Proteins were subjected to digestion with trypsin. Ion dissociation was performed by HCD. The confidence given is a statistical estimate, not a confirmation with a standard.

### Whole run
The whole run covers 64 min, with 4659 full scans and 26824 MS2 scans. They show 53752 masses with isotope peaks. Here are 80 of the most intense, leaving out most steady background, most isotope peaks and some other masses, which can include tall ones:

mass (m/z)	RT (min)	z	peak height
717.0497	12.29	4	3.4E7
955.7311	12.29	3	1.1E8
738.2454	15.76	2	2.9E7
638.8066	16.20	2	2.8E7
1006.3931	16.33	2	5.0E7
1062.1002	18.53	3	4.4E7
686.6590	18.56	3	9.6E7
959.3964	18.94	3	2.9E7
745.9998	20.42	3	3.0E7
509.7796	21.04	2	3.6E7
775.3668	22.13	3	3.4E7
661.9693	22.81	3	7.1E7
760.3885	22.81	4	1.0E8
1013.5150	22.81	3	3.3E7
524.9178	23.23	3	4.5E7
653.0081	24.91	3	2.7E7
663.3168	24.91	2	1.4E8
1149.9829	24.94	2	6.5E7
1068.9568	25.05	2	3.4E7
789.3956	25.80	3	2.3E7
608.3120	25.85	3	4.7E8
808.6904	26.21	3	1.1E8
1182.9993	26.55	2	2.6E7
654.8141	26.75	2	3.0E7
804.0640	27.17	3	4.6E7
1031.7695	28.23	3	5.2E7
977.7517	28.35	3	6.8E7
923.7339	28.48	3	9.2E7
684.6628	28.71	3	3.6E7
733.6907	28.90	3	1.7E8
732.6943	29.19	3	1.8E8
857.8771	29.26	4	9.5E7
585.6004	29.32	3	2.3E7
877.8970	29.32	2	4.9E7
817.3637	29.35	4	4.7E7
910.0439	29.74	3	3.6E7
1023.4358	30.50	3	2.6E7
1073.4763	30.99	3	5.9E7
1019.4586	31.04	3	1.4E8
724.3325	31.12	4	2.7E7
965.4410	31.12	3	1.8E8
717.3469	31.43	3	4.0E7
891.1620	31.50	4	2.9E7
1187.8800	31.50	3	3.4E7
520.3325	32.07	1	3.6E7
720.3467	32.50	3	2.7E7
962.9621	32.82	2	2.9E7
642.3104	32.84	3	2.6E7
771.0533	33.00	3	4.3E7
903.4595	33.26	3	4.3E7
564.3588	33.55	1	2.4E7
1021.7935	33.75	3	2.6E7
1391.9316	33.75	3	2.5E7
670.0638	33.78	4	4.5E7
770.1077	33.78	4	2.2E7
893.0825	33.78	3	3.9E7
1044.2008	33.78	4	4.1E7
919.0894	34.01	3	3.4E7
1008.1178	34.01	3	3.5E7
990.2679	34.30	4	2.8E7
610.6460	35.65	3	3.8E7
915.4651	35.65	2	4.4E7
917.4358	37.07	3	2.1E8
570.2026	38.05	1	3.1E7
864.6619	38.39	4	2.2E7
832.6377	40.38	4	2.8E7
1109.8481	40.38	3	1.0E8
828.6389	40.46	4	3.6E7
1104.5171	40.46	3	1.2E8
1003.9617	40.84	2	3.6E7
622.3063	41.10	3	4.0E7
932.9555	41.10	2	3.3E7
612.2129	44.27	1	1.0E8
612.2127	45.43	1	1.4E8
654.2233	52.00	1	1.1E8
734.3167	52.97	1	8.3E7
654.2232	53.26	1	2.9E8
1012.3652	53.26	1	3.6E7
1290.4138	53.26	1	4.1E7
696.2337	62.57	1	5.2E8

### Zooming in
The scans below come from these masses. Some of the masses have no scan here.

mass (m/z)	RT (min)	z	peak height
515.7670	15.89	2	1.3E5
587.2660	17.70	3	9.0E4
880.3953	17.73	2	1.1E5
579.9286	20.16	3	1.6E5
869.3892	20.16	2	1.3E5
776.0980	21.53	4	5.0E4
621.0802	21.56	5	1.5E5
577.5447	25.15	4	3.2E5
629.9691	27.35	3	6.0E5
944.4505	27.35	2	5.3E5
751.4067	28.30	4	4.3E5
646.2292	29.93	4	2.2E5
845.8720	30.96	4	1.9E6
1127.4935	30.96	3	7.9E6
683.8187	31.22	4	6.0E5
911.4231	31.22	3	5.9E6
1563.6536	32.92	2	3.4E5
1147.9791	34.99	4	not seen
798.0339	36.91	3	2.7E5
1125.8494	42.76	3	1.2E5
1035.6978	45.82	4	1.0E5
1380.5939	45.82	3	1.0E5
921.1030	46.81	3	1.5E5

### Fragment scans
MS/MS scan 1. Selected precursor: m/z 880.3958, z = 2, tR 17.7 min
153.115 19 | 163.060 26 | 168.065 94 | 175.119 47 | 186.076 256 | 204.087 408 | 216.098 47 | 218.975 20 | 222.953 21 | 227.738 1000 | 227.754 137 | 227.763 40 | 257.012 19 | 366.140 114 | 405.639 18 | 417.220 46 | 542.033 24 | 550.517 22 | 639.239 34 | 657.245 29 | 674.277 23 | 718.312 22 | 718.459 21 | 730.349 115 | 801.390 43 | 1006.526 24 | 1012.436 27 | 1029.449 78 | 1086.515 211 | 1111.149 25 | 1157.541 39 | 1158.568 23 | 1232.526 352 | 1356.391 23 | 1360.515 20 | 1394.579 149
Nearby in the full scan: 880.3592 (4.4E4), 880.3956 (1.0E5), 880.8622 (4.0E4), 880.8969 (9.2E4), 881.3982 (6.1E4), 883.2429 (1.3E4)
Fragment annotation:
y1+: 175.119
y3+: 417.220
y6+: 730.349
y7+: 801.390
y10+: 1086.515
y11+: 1157.541
b2+: 216.098
b7+: 674.277
b7-NH3+: 657.245
b11-H2O+: 1012.436
Proposed peptides: {"NTENGSAPSTAPTDQNR": "90%"}

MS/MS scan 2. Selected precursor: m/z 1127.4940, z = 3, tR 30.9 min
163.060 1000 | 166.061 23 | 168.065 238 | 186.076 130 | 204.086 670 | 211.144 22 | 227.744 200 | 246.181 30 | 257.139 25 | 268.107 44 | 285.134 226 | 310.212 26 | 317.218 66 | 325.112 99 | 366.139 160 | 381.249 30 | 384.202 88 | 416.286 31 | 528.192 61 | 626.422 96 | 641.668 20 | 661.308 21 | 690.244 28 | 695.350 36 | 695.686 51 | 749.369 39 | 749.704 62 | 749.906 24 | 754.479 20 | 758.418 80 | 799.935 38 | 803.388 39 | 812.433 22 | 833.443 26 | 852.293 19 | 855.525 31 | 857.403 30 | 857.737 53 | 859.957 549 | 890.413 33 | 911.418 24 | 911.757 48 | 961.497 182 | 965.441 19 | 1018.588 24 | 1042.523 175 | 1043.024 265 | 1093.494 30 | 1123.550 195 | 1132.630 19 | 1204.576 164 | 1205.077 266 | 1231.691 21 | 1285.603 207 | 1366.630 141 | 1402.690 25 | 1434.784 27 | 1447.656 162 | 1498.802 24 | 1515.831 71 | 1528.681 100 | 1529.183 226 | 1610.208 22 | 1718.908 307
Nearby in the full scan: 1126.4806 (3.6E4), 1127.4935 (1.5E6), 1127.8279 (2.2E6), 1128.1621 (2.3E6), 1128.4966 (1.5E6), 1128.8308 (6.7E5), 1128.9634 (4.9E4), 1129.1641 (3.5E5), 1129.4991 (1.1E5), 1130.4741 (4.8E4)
Fragment annotation:
y2+: 246.181
y3+: 317.218
y4+: 416.286
y6+: 626.422
y7+: 754.479
y8+: 855.525
y9+: 1018.588
y10+: 1132.630
y11+: 1231.691
b2+: 285.134
b3+: 384.202
b5+: 661.308
b7+: 890.413
a2+: 257.139
ox HexNAc-2H2O: 168.065
ox HexNAc-H2O: 186.076
ox HexNAc: 204.086
ox HexHexNAc: 366.139
ox Hex2HexNAc: 528.192
Y3+++: 695.350
Y4+++: 749.369
Y0++: 758.418
Y5+++: 803.388
Y1++: 859.957
Y2++: 961.497
Y3++: 1042.523
Y4++: 1123.550
Y5++: 1204.576
Y0+: 1515.831
Y1+: 1718.908
internal PL: 211.144
internal PLV: 310.212
internal PLVA: 381.249
Y3+++ M+1: 695.686
Y4+++ M+1: 749.704
Y3++ M+1: 1043.024
Y5++ M+1: 1205.077
Proposed peptides: {"FHVN[Glycan:HexNAc2Hex9]YTQPLVAVK": "90%"}

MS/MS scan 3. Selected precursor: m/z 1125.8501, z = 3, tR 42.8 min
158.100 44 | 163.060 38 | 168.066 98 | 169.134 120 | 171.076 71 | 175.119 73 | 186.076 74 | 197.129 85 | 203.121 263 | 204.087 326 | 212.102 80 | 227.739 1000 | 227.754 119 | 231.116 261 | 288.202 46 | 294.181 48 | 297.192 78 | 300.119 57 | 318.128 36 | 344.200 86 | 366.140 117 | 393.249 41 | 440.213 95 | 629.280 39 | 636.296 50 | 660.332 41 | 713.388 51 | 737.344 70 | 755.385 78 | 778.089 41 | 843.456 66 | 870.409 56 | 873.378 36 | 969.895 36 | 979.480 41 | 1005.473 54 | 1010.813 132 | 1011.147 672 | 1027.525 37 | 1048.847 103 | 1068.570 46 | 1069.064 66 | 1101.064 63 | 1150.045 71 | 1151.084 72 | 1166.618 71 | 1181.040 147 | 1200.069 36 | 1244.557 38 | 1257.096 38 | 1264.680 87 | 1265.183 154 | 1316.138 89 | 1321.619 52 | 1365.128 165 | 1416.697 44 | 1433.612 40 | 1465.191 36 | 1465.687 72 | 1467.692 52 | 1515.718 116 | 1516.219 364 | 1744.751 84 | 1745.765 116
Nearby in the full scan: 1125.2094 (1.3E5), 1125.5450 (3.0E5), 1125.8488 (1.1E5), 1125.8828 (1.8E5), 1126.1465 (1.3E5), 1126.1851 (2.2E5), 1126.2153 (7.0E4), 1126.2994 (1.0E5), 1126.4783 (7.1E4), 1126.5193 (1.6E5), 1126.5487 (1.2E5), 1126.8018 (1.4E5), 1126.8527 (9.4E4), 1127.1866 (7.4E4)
Fragment annotation:
y1+: 175.119
y2+: 288.202
y12++: 713.388
y19++: 1150.045
y21++: 1257.096
y22++: 1321.619
y23++: 1365.128
y25++: 1465.191
b3+: 318.128
y18-H3PO4++: 1027.525
y19-H3PO4++: 1101.064
y23-H3PO4++: 1316.138
b2-H2O+: 171.076
b3-H2O+: 300.119
b6-H2O+: 629.280
y25++ M+1: 1465.687
Proposed peptides: {"STEESLSEDVFTESELS[Phospho]PIREELPSSELR": "60%", "STEESLSEDVFTES[Phospho]ELSPIREELPSSELR": "15%"}

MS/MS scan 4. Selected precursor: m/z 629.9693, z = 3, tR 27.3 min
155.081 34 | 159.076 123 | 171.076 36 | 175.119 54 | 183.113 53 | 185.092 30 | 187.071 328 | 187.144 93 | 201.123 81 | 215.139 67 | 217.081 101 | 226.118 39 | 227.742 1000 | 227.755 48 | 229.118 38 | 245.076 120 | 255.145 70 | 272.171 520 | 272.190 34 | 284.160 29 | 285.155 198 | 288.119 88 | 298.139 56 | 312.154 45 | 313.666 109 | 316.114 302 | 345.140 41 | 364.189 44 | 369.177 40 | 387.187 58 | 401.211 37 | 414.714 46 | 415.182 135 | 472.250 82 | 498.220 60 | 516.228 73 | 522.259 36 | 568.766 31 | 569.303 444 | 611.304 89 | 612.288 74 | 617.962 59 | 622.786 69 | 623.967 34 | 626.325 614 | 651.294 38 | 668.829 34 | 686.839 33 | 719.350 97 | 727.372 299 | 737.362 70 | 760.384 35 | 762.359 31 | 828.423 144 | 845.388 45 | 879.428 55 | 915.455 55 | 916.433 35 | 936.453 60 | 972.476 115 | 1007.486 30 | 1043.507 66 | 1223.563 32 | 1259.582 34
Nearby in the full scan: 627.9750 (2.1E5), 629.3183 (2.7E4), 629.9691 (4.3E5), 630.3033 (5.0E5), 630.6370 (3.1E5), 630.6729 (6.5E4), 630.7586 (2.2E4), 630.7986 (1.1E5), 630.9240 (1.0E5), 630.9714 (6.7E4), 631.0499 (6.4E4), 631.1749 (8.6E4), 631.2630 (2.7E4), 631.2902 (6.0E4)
Fragment annotation:
y1+: 175.119
y2+: 272.171
y3+: 401.211
y4+: 472.250
y5+: 569.303
y5++: 285.155
y6+: 626.325
y6++: 313.666
y7+: 727.372
y7++: 364.189
y8+: 828.423
y8++: 414.714
y9+: 915.455
y10+: 972.476
y11+: 1043.507
y11++: 522.259
y13+: 1259.582
y14++: 686.839
y15++: 737.362
b2+: 187.071
b3+: 316.114
b4+: 415.182
b5+: 516.228
b8+: 845.388
b9+: 916.433
y2-NH3+: 255.145
b5-H2O+: 498.220
b6-H2O+: 611.304
a2+: 159.076
a3+: 288.119
a4+: 387.187
parent-H2O+++: 623.967
internal GP: 155.081
internal VT-H2O: 183.113
internal TL-CO: 187.144
internal VT: 201.123
internal TL: 215.139
internal SE: 217.081
internal GPA: 226.118
internal EV: 229.118
internal DE: 245.076
internal PAE: 298.139
internal SEAG: 345.140
Proposed peptides: {"ADEVTLSEAGSTTGPAEPR": "99%"}

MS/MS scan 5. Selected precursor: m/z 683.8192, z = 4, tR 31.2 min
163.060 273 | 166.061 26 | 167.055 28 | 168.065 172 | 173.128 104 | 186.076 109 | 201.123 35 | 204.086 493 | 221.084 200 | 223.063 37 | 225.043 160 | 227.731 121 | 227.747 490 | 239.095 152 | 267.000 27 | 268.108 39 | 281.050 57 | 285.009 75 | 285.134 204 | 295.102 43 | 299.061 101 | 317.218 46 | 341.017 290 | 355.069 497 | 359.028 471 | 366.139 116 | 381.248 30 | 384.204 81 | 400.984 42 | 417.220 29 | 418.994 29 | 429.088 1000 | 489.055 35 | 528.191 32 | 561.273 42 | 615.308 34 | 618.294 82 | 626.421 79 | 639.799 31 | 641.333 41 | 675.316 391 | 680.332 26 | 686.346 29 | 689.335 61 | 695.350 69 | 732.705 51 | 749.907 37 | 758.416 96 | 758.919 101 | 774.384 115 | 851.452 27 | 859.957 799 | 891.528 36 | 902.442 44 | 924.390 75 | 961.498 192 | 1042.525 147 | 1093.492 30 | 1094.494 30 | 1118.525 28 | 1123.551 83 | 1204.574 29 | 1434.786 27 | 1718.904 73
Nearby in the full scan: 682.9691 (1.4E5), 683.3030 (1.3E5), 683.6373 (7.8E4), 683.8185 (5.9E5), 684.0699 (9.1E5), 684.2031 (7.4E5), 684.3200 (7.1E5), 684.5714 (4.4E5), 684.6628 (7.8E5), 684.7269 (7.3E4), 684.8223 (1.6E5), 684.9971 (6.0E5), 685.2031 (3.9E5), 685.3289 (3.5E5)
Fragment annotation:
y3+: 317.218
y6+: 626.421
b2+: 285.134
b3+: 384.204
ox HexNAc-2H2O: 168.065
ox HexNAc-H2O: 186.076
ox HexNAc: 204.086
ox HexHexNAc: 366.139
ox Hex2HexNAc: 528.191
Y2+++: 641.333
Y3+++: 695.350
Y0++: 758.416
Y1++: 859.957
Y2++: 961.498
Y3++: 1042.525
Y4++: 1123.551
Y5++: 1204.574
Y1+: 1718.904
internal PLVA: 381.248
Y0++ M+1: 758.919
Proposed peptides: {"FHVN[Glycan:HexNAc2Hex5]YTQPLVAVK": "90%"}

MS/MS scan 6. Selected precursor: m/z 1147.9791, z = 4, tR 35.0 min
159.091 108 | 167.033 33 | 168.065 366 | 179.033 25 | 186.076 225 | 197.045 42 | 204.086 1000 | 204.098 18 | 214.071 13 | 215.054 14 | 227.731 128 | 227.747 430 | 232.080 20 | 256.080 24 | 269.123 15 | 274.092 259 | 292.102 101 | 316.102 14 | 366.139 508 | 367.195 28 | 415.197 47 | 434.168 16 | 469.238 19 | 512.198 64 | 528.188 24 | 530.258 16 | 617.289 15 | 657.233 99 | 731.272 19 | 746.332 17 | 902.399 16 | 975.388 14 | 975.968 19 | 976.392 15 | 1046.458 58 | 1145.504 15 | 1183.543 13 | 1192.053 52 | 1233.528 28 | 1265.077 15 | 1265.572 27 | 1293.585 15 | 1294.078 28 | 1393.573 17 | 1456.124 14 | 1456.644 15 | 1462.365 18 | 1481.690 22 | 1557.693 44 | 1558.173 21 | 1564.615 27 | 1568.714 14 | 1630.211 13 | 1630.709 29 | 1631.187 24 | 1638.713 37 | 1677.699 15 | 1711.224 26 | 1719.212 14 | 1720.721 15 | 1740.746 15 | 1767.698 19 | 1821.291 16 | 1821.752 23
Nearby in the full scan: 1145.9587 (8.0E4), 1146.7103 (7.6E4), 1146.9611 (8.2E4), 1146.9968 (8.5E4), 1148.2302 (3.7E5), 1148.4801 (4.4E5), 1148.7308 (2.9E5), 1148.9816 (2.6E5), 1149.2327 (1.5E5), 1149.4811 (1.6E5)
Fragment annotation: none
Proposed peptides: unidentified

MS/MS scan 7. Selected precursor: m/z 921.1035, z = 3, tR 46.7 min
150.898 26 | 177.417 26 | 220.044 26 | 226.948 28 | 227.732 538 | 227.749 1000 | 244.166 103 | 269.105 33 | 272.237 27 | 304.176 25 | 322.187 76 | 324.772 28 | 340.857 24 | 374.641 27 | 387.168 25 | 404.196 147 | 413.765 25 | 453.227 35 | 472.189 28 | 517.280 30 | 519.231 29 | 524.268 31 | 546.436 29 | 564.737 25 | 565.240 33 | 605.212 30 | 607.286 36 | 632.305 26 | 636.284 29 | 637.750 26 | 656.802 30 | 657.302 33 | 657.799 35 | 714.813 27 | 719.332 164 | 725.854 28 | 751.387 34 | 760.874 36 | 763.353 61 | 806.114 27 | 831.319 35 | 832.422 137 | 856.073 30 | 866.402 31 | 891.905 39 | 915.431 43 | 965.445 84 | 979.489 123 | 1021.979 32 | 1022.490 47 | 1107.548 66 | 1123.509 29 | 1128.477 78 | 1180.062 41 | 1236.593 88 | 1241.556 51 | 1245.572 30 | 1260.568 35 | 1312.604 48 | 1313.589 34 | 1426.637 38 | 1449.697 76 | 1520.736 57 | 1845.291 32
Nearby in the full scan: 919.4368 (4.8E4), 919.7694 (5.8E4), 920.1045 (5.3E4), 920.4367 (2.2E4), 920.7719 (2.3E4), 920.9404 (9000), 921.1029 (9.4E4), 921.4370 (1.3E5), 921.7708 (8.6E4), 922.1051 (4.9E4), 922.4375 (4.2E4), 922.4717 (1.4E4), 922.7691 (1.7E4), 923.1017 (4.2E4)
Fragment annotation:
y2+: 244.166
y3+: 404.196
y4+: 517.280
y5+: 632.305
y6+: 719.332
y7+: 832.422
y8+: 979.489
y9+: 1107.548
y10+: 1236.593
y13+: 1449.697
y14+: 1520.736
y14++: 760.874
b3+: 322.187
b4+: 453.227
b5+: 524.268
b7+: 751.387
b10+: 1128.477
b10++: 564.737
b11+: 1241.556
b12+: 1312.604
b12++: 656.802
b14+: 1426.637
b15++: 763.353
b17++: 891.905
b18++: 965.445
b19++: 1021.979
y3-NH3+: 387.168
b3-H2O+: 304.176
parent-NH3+++: 915.431
internal HM: 269.105
b10++ M+1: 565.240
b12++ M+1: 657.302
b12++ M+2: 657.799
b19++ M+1: 1022.490
Proposed peptides: {"AIHMALNC[Carbamidomethyl]C[Carbamidomethyl]GIAGGVEQFISDIC[Carbamidomethyl]PK": "99%"}

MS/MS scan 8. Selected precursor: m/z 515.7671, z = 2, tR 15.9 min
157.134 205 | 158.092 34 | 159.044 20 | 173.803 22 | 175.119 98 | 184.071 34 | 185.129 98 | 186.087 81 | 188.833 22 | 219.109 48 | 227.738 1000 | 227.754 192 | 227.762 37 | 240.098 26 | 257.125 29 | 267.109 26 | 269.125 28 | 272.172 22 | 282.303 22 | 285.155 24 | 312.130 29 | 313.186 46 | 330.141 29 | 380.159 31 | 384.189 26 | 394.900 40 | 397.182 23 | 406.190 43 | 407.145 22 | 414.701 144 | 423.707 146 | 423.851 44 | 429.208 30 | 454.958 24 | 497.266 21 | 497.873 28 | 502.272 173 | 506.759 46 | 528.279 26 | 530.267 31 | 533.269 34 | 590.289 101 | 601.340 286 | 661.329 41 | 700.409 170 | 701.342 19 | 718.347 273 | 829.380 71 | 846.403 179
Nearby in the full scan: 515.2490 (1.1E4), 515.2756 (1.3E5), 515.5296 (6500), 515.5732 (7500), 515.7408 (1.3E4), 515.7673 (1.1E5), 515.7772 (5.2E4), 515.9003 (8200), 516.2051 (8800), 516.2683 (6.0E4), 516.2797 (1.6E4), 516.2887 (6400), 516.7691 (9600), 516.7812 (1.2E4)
Fragment annotation:
y1+: 175.119
y4+: 533.269
y5+: 590.289
y6+: 661.329
y7+: 718.347
y8+: 846.403
y8++: 423.707
b2+: 185.129
b3+: 313.186
y1-NH3+: 158.092
y8-NH3+: 829.380
y8-H2O++: 414.701
a2+: 157.134
parent-H2O++: 506.759
internal GAG: 186.087
internal QGA: 257.125
Proposed peptides: {"AIQGAGTQER": "99%"}
Apparently also in the isolation window: GSGQVVAQQR [z=2] - b4+ 330.141, b5+ 429.208, y4+ 502.272, b6+ 528.279, y5+ 601.340, y6+ 700.409

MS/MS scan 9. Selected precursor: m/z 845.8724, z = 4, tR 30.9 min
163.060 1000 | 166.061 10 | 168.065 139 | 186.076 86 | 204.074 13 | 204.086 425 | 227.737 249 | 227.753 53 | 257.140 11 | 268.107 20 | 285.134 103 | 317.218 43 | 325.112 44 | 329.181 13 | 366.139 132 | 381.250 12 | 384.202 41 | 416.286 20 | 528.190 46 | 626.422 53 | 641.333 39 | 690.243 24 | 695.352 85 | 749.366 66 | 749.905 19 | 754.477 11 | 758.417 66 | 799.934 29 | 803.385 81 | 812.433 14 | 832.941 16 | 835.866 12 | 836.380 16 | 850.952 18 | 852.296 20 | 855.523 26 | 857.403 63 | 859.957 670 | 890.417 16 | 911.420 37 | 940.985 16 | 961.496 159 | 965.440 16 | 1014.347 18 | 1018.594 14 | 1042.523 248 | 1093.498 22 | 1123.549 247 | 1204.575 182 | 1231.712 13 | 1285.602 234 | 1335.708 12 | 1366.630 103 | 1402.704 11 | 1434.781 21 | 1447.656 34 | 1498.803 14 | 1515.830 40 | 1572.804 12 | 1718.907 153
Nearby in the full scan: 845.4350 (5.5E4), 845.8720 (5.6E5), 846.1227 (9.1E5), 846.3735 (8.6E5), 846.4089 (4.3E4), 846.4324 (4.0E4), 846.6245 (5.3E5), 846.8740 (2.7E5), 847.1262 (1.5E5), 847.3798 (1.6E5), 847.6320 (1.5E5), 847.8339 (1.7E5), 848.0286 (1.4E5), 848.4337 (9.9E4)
Fragment annotation:
y3+: 317.218
y4+: 416.286
y6+: 626.422
y7+: 754.477
y8+: 855.523
y9+: 1018.594
y11+: 1231.712
b2+: 285.134
b3+: 384.202
b7+: 890.417
a2+: 257.140
ox HexNAc-2H2O: 168.065
ox HexNAc-H2O: 186.076
ox HexNAc: 204.086
ox HexHexNAc: 366.139
ox Hex2HexNAc: 528.190
Y2+++: 641.333
Y3+++: 695.352
Y4+++: 749.366
Y0++: 758.417
Y5+++: 803.385
Y1++: 859.957
Y2++: 961.496
Y3++: 1042.523
Y4++: 1123.549
Y5++: 1204.575
Y0+: 1515.830
Y1+: 1718.907
internal PLVA: 381.250
Proposed peptides: {"FHVN[Glycan:HexNAc2Hex9]YTQPLVAVK": "90%"}

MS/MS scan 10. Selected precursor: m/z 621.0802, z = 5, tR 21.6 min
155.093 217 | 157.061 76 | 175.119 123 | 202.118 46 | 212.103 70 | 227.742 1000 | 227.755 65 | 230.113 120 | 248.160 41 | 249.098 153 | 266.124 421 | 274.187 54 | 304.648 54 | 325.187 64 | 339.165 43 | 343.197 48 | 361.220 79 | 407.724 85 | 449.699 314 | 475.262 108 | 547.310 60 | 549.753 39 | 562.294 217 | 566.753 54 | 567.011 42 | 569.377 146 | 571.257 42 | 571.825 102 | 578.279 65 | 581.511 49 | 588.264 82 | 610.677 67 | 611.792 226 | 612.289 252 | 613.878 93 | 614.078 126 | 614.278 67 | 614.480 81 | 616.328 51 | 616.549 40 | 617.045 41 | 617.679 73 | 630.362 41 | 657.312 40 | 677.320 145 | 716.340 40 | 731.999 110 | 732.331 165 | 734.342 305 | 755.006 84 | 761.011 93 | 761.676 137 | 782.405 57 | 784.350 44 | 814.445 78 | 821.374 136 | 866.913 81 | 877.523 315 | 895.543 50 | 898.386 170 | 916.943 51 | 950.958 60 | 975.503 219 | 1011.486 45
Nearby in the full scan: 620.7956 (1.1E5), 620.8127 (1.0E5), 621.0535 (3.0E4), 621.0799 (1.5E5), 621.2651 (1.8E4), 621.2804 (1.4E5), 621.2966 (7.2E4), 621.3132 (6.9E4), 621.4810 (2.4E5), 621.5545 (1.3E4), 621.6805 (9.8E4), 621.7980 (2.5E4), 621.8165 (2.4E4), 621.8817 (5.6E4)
Fragment annotation:
y1+: 175.119
y2+: 274.187
y3+: 361.220
y4+: 475.262
y5+: 562.294
y6+: 677.320
y6++: 339.165
y7+: 734.342
y8+: 821.374
b15++: 866.913
b15+++: 578.279
b19+++: 731.999
b20+++: 761.011
y7-H2O+: 716.340
b17-H2O++: 950.958
parent-NH3^5: 617.679
b19+++ M+1: 732.331
Proposed peptides: {"[Acetyl]-ASSPHQQLLHHHSTEVSC[Carbamidomethyl]DSSGDSNSVR": "90%"}

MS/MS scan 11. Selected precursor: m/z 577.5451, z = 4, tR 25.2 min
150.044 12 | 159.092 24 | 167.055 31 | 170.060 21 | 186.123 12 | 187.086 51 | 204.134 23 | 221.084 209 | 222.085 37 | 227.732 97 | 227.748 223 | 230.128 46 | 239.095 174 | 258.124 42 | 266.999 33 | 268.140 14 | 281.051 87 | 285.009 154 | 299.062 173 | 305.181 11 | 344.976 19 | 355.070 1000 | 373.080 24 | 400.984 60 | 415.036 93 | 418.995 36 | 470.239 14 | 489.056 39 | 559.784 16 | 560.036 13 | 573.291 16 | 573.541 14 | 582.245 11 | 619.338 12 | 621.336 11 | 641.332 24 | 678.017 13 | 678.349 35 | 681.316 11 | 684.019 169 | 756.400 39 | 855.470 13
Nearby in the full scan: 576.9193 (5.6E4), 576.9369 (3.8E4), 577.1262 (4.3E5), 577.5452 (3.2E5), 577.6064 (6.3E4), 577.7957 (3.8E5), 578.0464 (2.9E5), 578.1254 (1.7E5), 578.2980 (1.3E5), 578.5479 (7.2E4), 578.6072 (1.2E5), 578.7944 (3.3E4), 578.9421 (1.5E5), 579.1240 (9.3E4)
Fragment annotation:
y2+: 204.134
y3+: 305.181
y6+: 619.338
y7+: 756.400
y8+: 855.470
y13++: 678.349
y18+++: 641.332
y19+++: 684.019
y20++++: 559.784
b2+: 258.124
y2-H2O+: 186.123
a2+: 230.128
parent-NH3++++: 573.291
W immonium: 159.092
y20++++ M+1: 560.036
parent-NH3++++ M+1: 573.541
Proposed peptides: {"AWQRPQGQDTGVQVHNSLTGK": "90%"}

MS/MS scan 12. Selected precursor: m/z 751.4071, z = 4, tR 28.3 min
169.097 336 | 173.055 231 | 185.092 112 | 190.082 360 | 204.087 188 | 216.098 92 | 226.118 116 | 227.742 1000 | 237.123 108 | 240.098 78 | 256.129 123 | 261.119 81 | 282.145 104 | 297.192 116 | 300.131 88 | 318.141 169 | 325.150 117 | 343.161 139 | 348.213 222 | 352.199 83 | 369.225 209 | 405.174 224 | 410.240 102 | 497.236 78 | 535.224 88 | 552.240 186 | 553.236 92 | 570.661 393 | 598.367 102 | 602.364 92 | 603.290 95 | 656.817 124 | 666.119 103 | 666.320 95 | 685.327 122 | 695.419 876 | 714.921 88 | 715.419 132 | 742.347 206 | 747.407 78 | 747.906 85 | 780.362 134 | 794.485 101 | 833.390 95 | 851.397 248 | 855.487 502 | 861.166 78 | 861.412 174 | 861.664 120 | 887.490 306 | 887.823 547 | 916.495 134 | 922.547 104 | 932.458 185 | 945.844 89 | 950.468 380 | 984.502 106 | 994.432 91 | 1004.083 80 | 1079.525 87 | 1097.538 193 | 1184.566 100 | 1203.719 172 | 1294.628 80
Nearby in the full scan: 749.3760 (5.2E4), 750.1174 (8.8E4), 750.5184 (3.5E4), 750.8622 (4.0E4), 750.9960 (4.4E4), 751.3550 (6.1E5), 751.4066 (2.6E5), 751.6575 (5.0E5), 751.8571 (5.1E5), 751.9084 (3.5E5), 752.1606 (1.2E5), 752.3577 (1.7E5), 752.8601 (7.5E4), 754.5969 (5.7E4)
Fragment annotation:
y3+: 369.225
y5+: 598.367
y6+: 695.419
y6++: 348.213
y7+: 794.485
y8+: 922.547
y11+: 1203.719
y11++: 602.364
y14++: 714.921
y17++: 855.487
y17+++: 570.661
y27+++: 887.490
y28+++: 916.495
b2+: 169.097
b3+: 256.129
b4+: 343.161
b22++: 984.502
y3-NH3+: 352.199
b4-H2O+: 325.150
internal PGA: 226.118
internal SPP: 282.145
internal PAK: 297.192
internal KPPS: 410.240
internal PPSQS: 497.236
y14++ M+1: 715.419
y27+++ M+1: 887.823
Proposed peptides: {"PASSPPSQSASPAKPPSPGAPALQVPTKPPR": "90%"}

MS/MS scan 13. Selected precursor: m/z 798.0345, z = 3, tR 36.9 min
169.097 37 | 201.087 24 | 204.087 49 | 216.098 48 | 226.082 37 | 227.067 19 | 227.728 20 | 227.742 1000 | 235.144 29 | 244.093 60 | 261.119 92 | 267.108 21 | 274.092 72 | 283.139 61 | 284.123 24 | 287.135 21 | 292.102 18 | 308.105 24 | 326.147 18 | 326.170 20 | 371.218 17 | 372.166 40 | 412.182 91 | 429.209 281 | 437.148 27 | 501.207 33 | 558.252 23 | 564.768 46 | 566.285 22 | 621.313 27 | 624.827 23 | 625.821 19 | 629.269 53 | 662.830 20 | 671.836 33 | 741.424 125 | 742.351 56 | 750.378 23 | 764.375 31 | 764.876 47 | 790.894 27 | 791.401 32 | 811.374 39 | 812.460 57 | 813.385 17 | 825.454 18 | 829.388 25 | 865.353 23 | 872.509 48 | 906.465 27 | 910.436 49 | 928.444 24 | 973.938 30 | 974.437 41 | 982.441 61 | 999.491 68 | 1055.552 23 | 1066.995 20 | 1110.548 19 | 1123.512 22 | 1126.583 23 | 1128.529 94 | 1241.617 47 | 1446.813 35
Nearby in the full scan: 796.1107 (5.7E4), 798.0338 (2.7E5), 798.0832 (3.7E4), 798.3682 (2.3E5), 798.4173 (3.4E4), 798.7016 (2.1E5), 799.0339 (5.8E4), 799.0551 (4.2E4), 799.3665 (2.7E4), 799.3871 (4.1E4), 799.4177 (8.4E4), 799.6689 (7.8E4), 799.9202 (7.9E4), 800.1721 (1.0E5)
Fragment annotation:
y2+: 261.119
y4+: 429.209
y5+: 558.252
y7+: 865.353
b3+: 372.166
b4+: 501.207
b5+: 629.269
b6+: 742.351
b7+: 829.388
b8+: 928.444
b9+: 999.491
b10+: 1128.529
b10++: 564.768
b11+: 1241.617
b11++: 621.313
b12++: 671.836
b14++: 764.375
b17++: 982.441
b20++: 1123.512
y2-NH3+: 244.093
y4-NH3+: 412.182
b7-H2O+: 811.374
b8-H2O+: 910.436
b12-H2O++: 662.830
b17-NH3++: 973.938
internal PAN: 283.139
internal TNA: 287.135
internal C[Carbamidomethyl]FE: 437.148
b14++ M+1: 764.876
b17-NH3++ M+1: 974.437
Proposed peptides: {"AYHEQLSVAEITNAC[Carbamidomethyl]FEPANQ": "99%"}

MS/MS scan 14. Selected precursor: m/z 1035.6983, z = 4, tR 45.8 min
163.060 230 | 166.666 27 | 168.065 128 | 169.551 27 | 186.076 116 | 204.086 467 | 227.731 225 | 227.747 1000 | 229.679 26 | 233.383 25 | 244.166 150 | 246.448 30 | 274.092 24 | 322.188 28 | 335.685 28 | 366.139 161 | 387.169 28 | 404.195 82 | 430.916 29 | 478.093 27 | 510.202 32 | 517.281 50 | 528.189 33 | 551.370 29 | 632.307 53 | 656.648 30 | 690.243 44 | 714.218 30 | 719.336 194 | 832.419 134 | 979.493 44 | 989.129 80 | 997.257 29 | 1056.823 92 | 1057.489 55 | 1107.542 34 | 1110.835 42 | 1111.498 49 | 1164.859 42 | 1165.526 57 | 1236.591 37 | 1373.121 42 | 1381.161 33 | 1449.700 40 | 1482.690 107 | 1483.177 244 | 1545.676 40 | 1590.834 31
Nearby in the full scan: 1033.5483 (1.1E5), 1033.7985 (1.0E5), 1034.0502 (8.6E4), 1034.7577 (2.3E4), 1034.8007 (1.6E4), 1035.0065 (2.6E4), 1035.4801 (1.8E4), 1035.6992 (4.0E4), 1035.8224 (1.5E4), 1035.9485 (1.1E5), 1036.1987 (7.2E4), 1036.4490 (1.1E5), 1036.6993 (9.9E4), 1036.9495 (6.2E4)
Fragment annotation:
y2+: 244.166
y3+: 404.195
y4+: 517.281
y5+: 632.307
y6+: 719.336
y7+: 832.419
y8+: 979.493
y9+: 1107.542
y10+: 1236.591
y13+: 1449.700
b3+: 322.188
y3-NH3+: 387.169
ox HexNAc-2H2O: 168.065
ox HexNAc-H2O: 186.076
ox HexNAc: 204.086
ox HexHexNAc: 366.139
ox Hex2HexNAc: 528.189
Y0++: 1381.161
Y1++: 1482.690
Proposed peptides: {"AIHMALN[Glycan:HexNAc2Hex6]C[Carbamidomethyl]C[Carbamidomethyl]GIAGGVEQFISDIC[Carbamidomethyl]PK": "90%"}

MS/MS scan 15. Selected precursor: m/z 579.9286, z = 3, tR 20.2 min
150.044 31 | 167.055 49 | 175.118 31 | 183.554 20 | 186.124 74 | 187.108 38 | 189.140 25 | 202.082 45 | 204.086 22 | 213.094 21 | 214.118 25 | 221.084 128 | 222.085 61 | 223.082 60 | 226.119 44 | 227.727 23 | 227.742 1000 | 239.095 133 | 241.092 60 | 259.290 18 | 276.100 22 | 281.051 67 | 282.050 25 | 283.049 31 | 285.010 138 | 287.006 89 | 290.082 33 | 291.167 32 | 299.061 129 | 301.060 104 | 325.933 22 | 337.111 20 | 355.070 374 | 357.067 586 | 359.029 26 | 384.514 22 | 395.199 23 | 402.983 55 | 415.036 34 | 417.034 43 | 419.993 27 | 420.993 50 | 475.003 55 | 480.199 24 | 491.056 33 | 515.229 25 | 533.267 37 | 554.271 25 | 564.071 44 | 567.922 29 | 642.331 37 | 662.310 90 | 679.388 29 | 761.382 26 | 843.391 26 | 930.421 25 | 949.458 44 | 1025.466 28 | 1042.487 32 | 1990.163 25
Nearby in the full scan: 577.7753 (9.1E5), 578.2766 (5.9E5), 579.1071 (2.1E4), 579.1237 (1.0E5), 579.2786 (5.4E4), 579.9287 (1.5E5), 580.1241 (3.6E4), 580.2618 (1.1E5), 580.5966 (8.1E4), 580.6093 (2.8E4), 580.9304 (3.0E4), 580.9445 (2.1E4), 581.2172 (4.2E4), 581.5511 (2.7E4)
Fragment annotation:
y3+: 291.167
y5+: 533.267
y6+: 662.310
y7+: 761.382
y9+: 949.458
y11++: 554.271
b2+: 214.118
y2-NH3+: 187.108
a2+: 186.124
Proposed peptides: {"NVC[Carbamidomethyl]EQGTSTVEQNSGK": "90%"}

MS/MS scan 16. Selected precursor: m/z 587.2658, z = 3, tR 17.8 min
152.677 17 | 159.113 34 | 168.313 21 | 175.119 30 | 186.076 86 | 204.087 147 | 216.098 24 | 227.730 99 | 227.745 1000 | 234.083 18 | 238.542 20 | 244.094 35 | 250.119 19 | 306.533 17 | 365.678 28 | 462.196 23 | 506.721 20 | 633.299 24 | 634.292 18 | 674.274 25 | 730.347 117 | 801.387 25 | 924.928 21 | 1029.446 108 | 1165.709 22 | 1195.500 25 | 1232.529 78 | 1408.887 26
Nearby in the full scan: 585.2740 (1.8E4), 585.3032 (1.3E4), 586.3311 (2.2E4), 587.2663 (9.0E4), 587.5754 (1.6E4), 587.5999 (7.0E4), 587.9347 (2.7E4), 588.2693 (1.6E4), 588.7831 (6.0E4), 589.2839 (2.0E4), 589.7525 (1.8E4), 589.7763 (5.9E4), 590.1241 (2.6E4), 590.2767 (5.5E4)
Same neutral mass as scan 1, in a different charge state and at about the same time. The peaks in common include that scan's b2+, b7+, y1+, y6+ and y7+.
Fragment annotation:
y1+: 175.119
y5+: 633.299
y6+: 730.347
y6++: 365.678
y7+: 801.387
b2+: 216.098
b7+: 674.274
Proposed peptides: {"NTENGSAPSTAPTDQNR": "90%"}

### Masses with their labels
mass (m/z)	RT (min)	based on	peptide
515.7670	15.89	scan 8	AIQGAGTQER
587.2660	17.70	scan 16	NTENGSAPSTAPTDQNR
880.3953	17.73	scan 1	NTENGSAPSTAPTDQNR
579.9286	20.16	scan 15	NVC[Carbamidomethyl]EQGTSTVEQNSGK
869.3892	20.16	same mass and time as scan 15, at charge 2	NVC[Carbamidomethyl]EQGTSTVEQNSGK
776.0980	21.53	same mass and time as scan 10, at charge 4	[Acetyl]-ASSPHQQLLHHHSTEVSC[Carbamidomethyl]DSSGDSNSVR
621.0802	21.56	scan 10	[Acetyl]-ASSPHQQLLHHHSTEVSC[Carbamidomethyl]DSSGDSNSVR
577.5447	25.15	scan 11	AWQRPQGQDTGVQVHNSLTGK
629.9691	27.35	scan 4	ADEVTLSEAGSTTGPAEPR
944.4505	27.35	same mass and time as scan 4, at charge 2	ADEVTLSEAGSTTGPAEPR
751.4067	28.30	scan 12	PASSPPSQSASPAKPPSPGAPALQVPTKPPR
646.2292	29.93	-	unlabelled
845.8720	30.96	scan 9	FHVN[Glycan:HexNAc2Hex9]YTQPLVAVK
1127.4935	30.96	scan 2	FHVN[Glycan:HexNAc2Hex9]YTQPLVAVK
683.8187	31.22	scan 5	FHVN[Glycan:HexNAc2Hex5]YTQPLVAVK
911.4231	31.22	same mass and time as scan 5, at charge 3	FHVN[Glycan:HexNAc2Hex5]YTQPLVAVK
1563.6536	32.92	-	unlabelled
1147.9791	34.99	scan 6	unlabelled
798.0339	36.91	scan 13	AYHEQLSVAEITNAC[Carbamidomethyl]FEPANQ
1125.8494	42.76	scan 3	STEESLSEDVFTESELS[Phospho]PIREELPSSELR (uncertain)
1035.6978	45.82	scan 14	AIHMALN[Glycan:HexNAc2Hex6]C[Carbamidomethyl]C[Carbamidomethyl]GIAGGVEQFISDIC[Carbamidomethyl]PK
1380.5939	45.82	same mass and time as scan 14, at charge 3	AIHMALN[Glycan:HexNAc2Hex6]C[Carbamidomethyl]C[Carbamidomethyl]GIAGGVEQFISDIC[Carbamidomethyl]PK
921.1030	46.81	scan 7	AIHMALNC[Carbamidomethyl]C[Carbamidomethyl]GIAGGVEQFISDIC[Carbamidomethyl]PK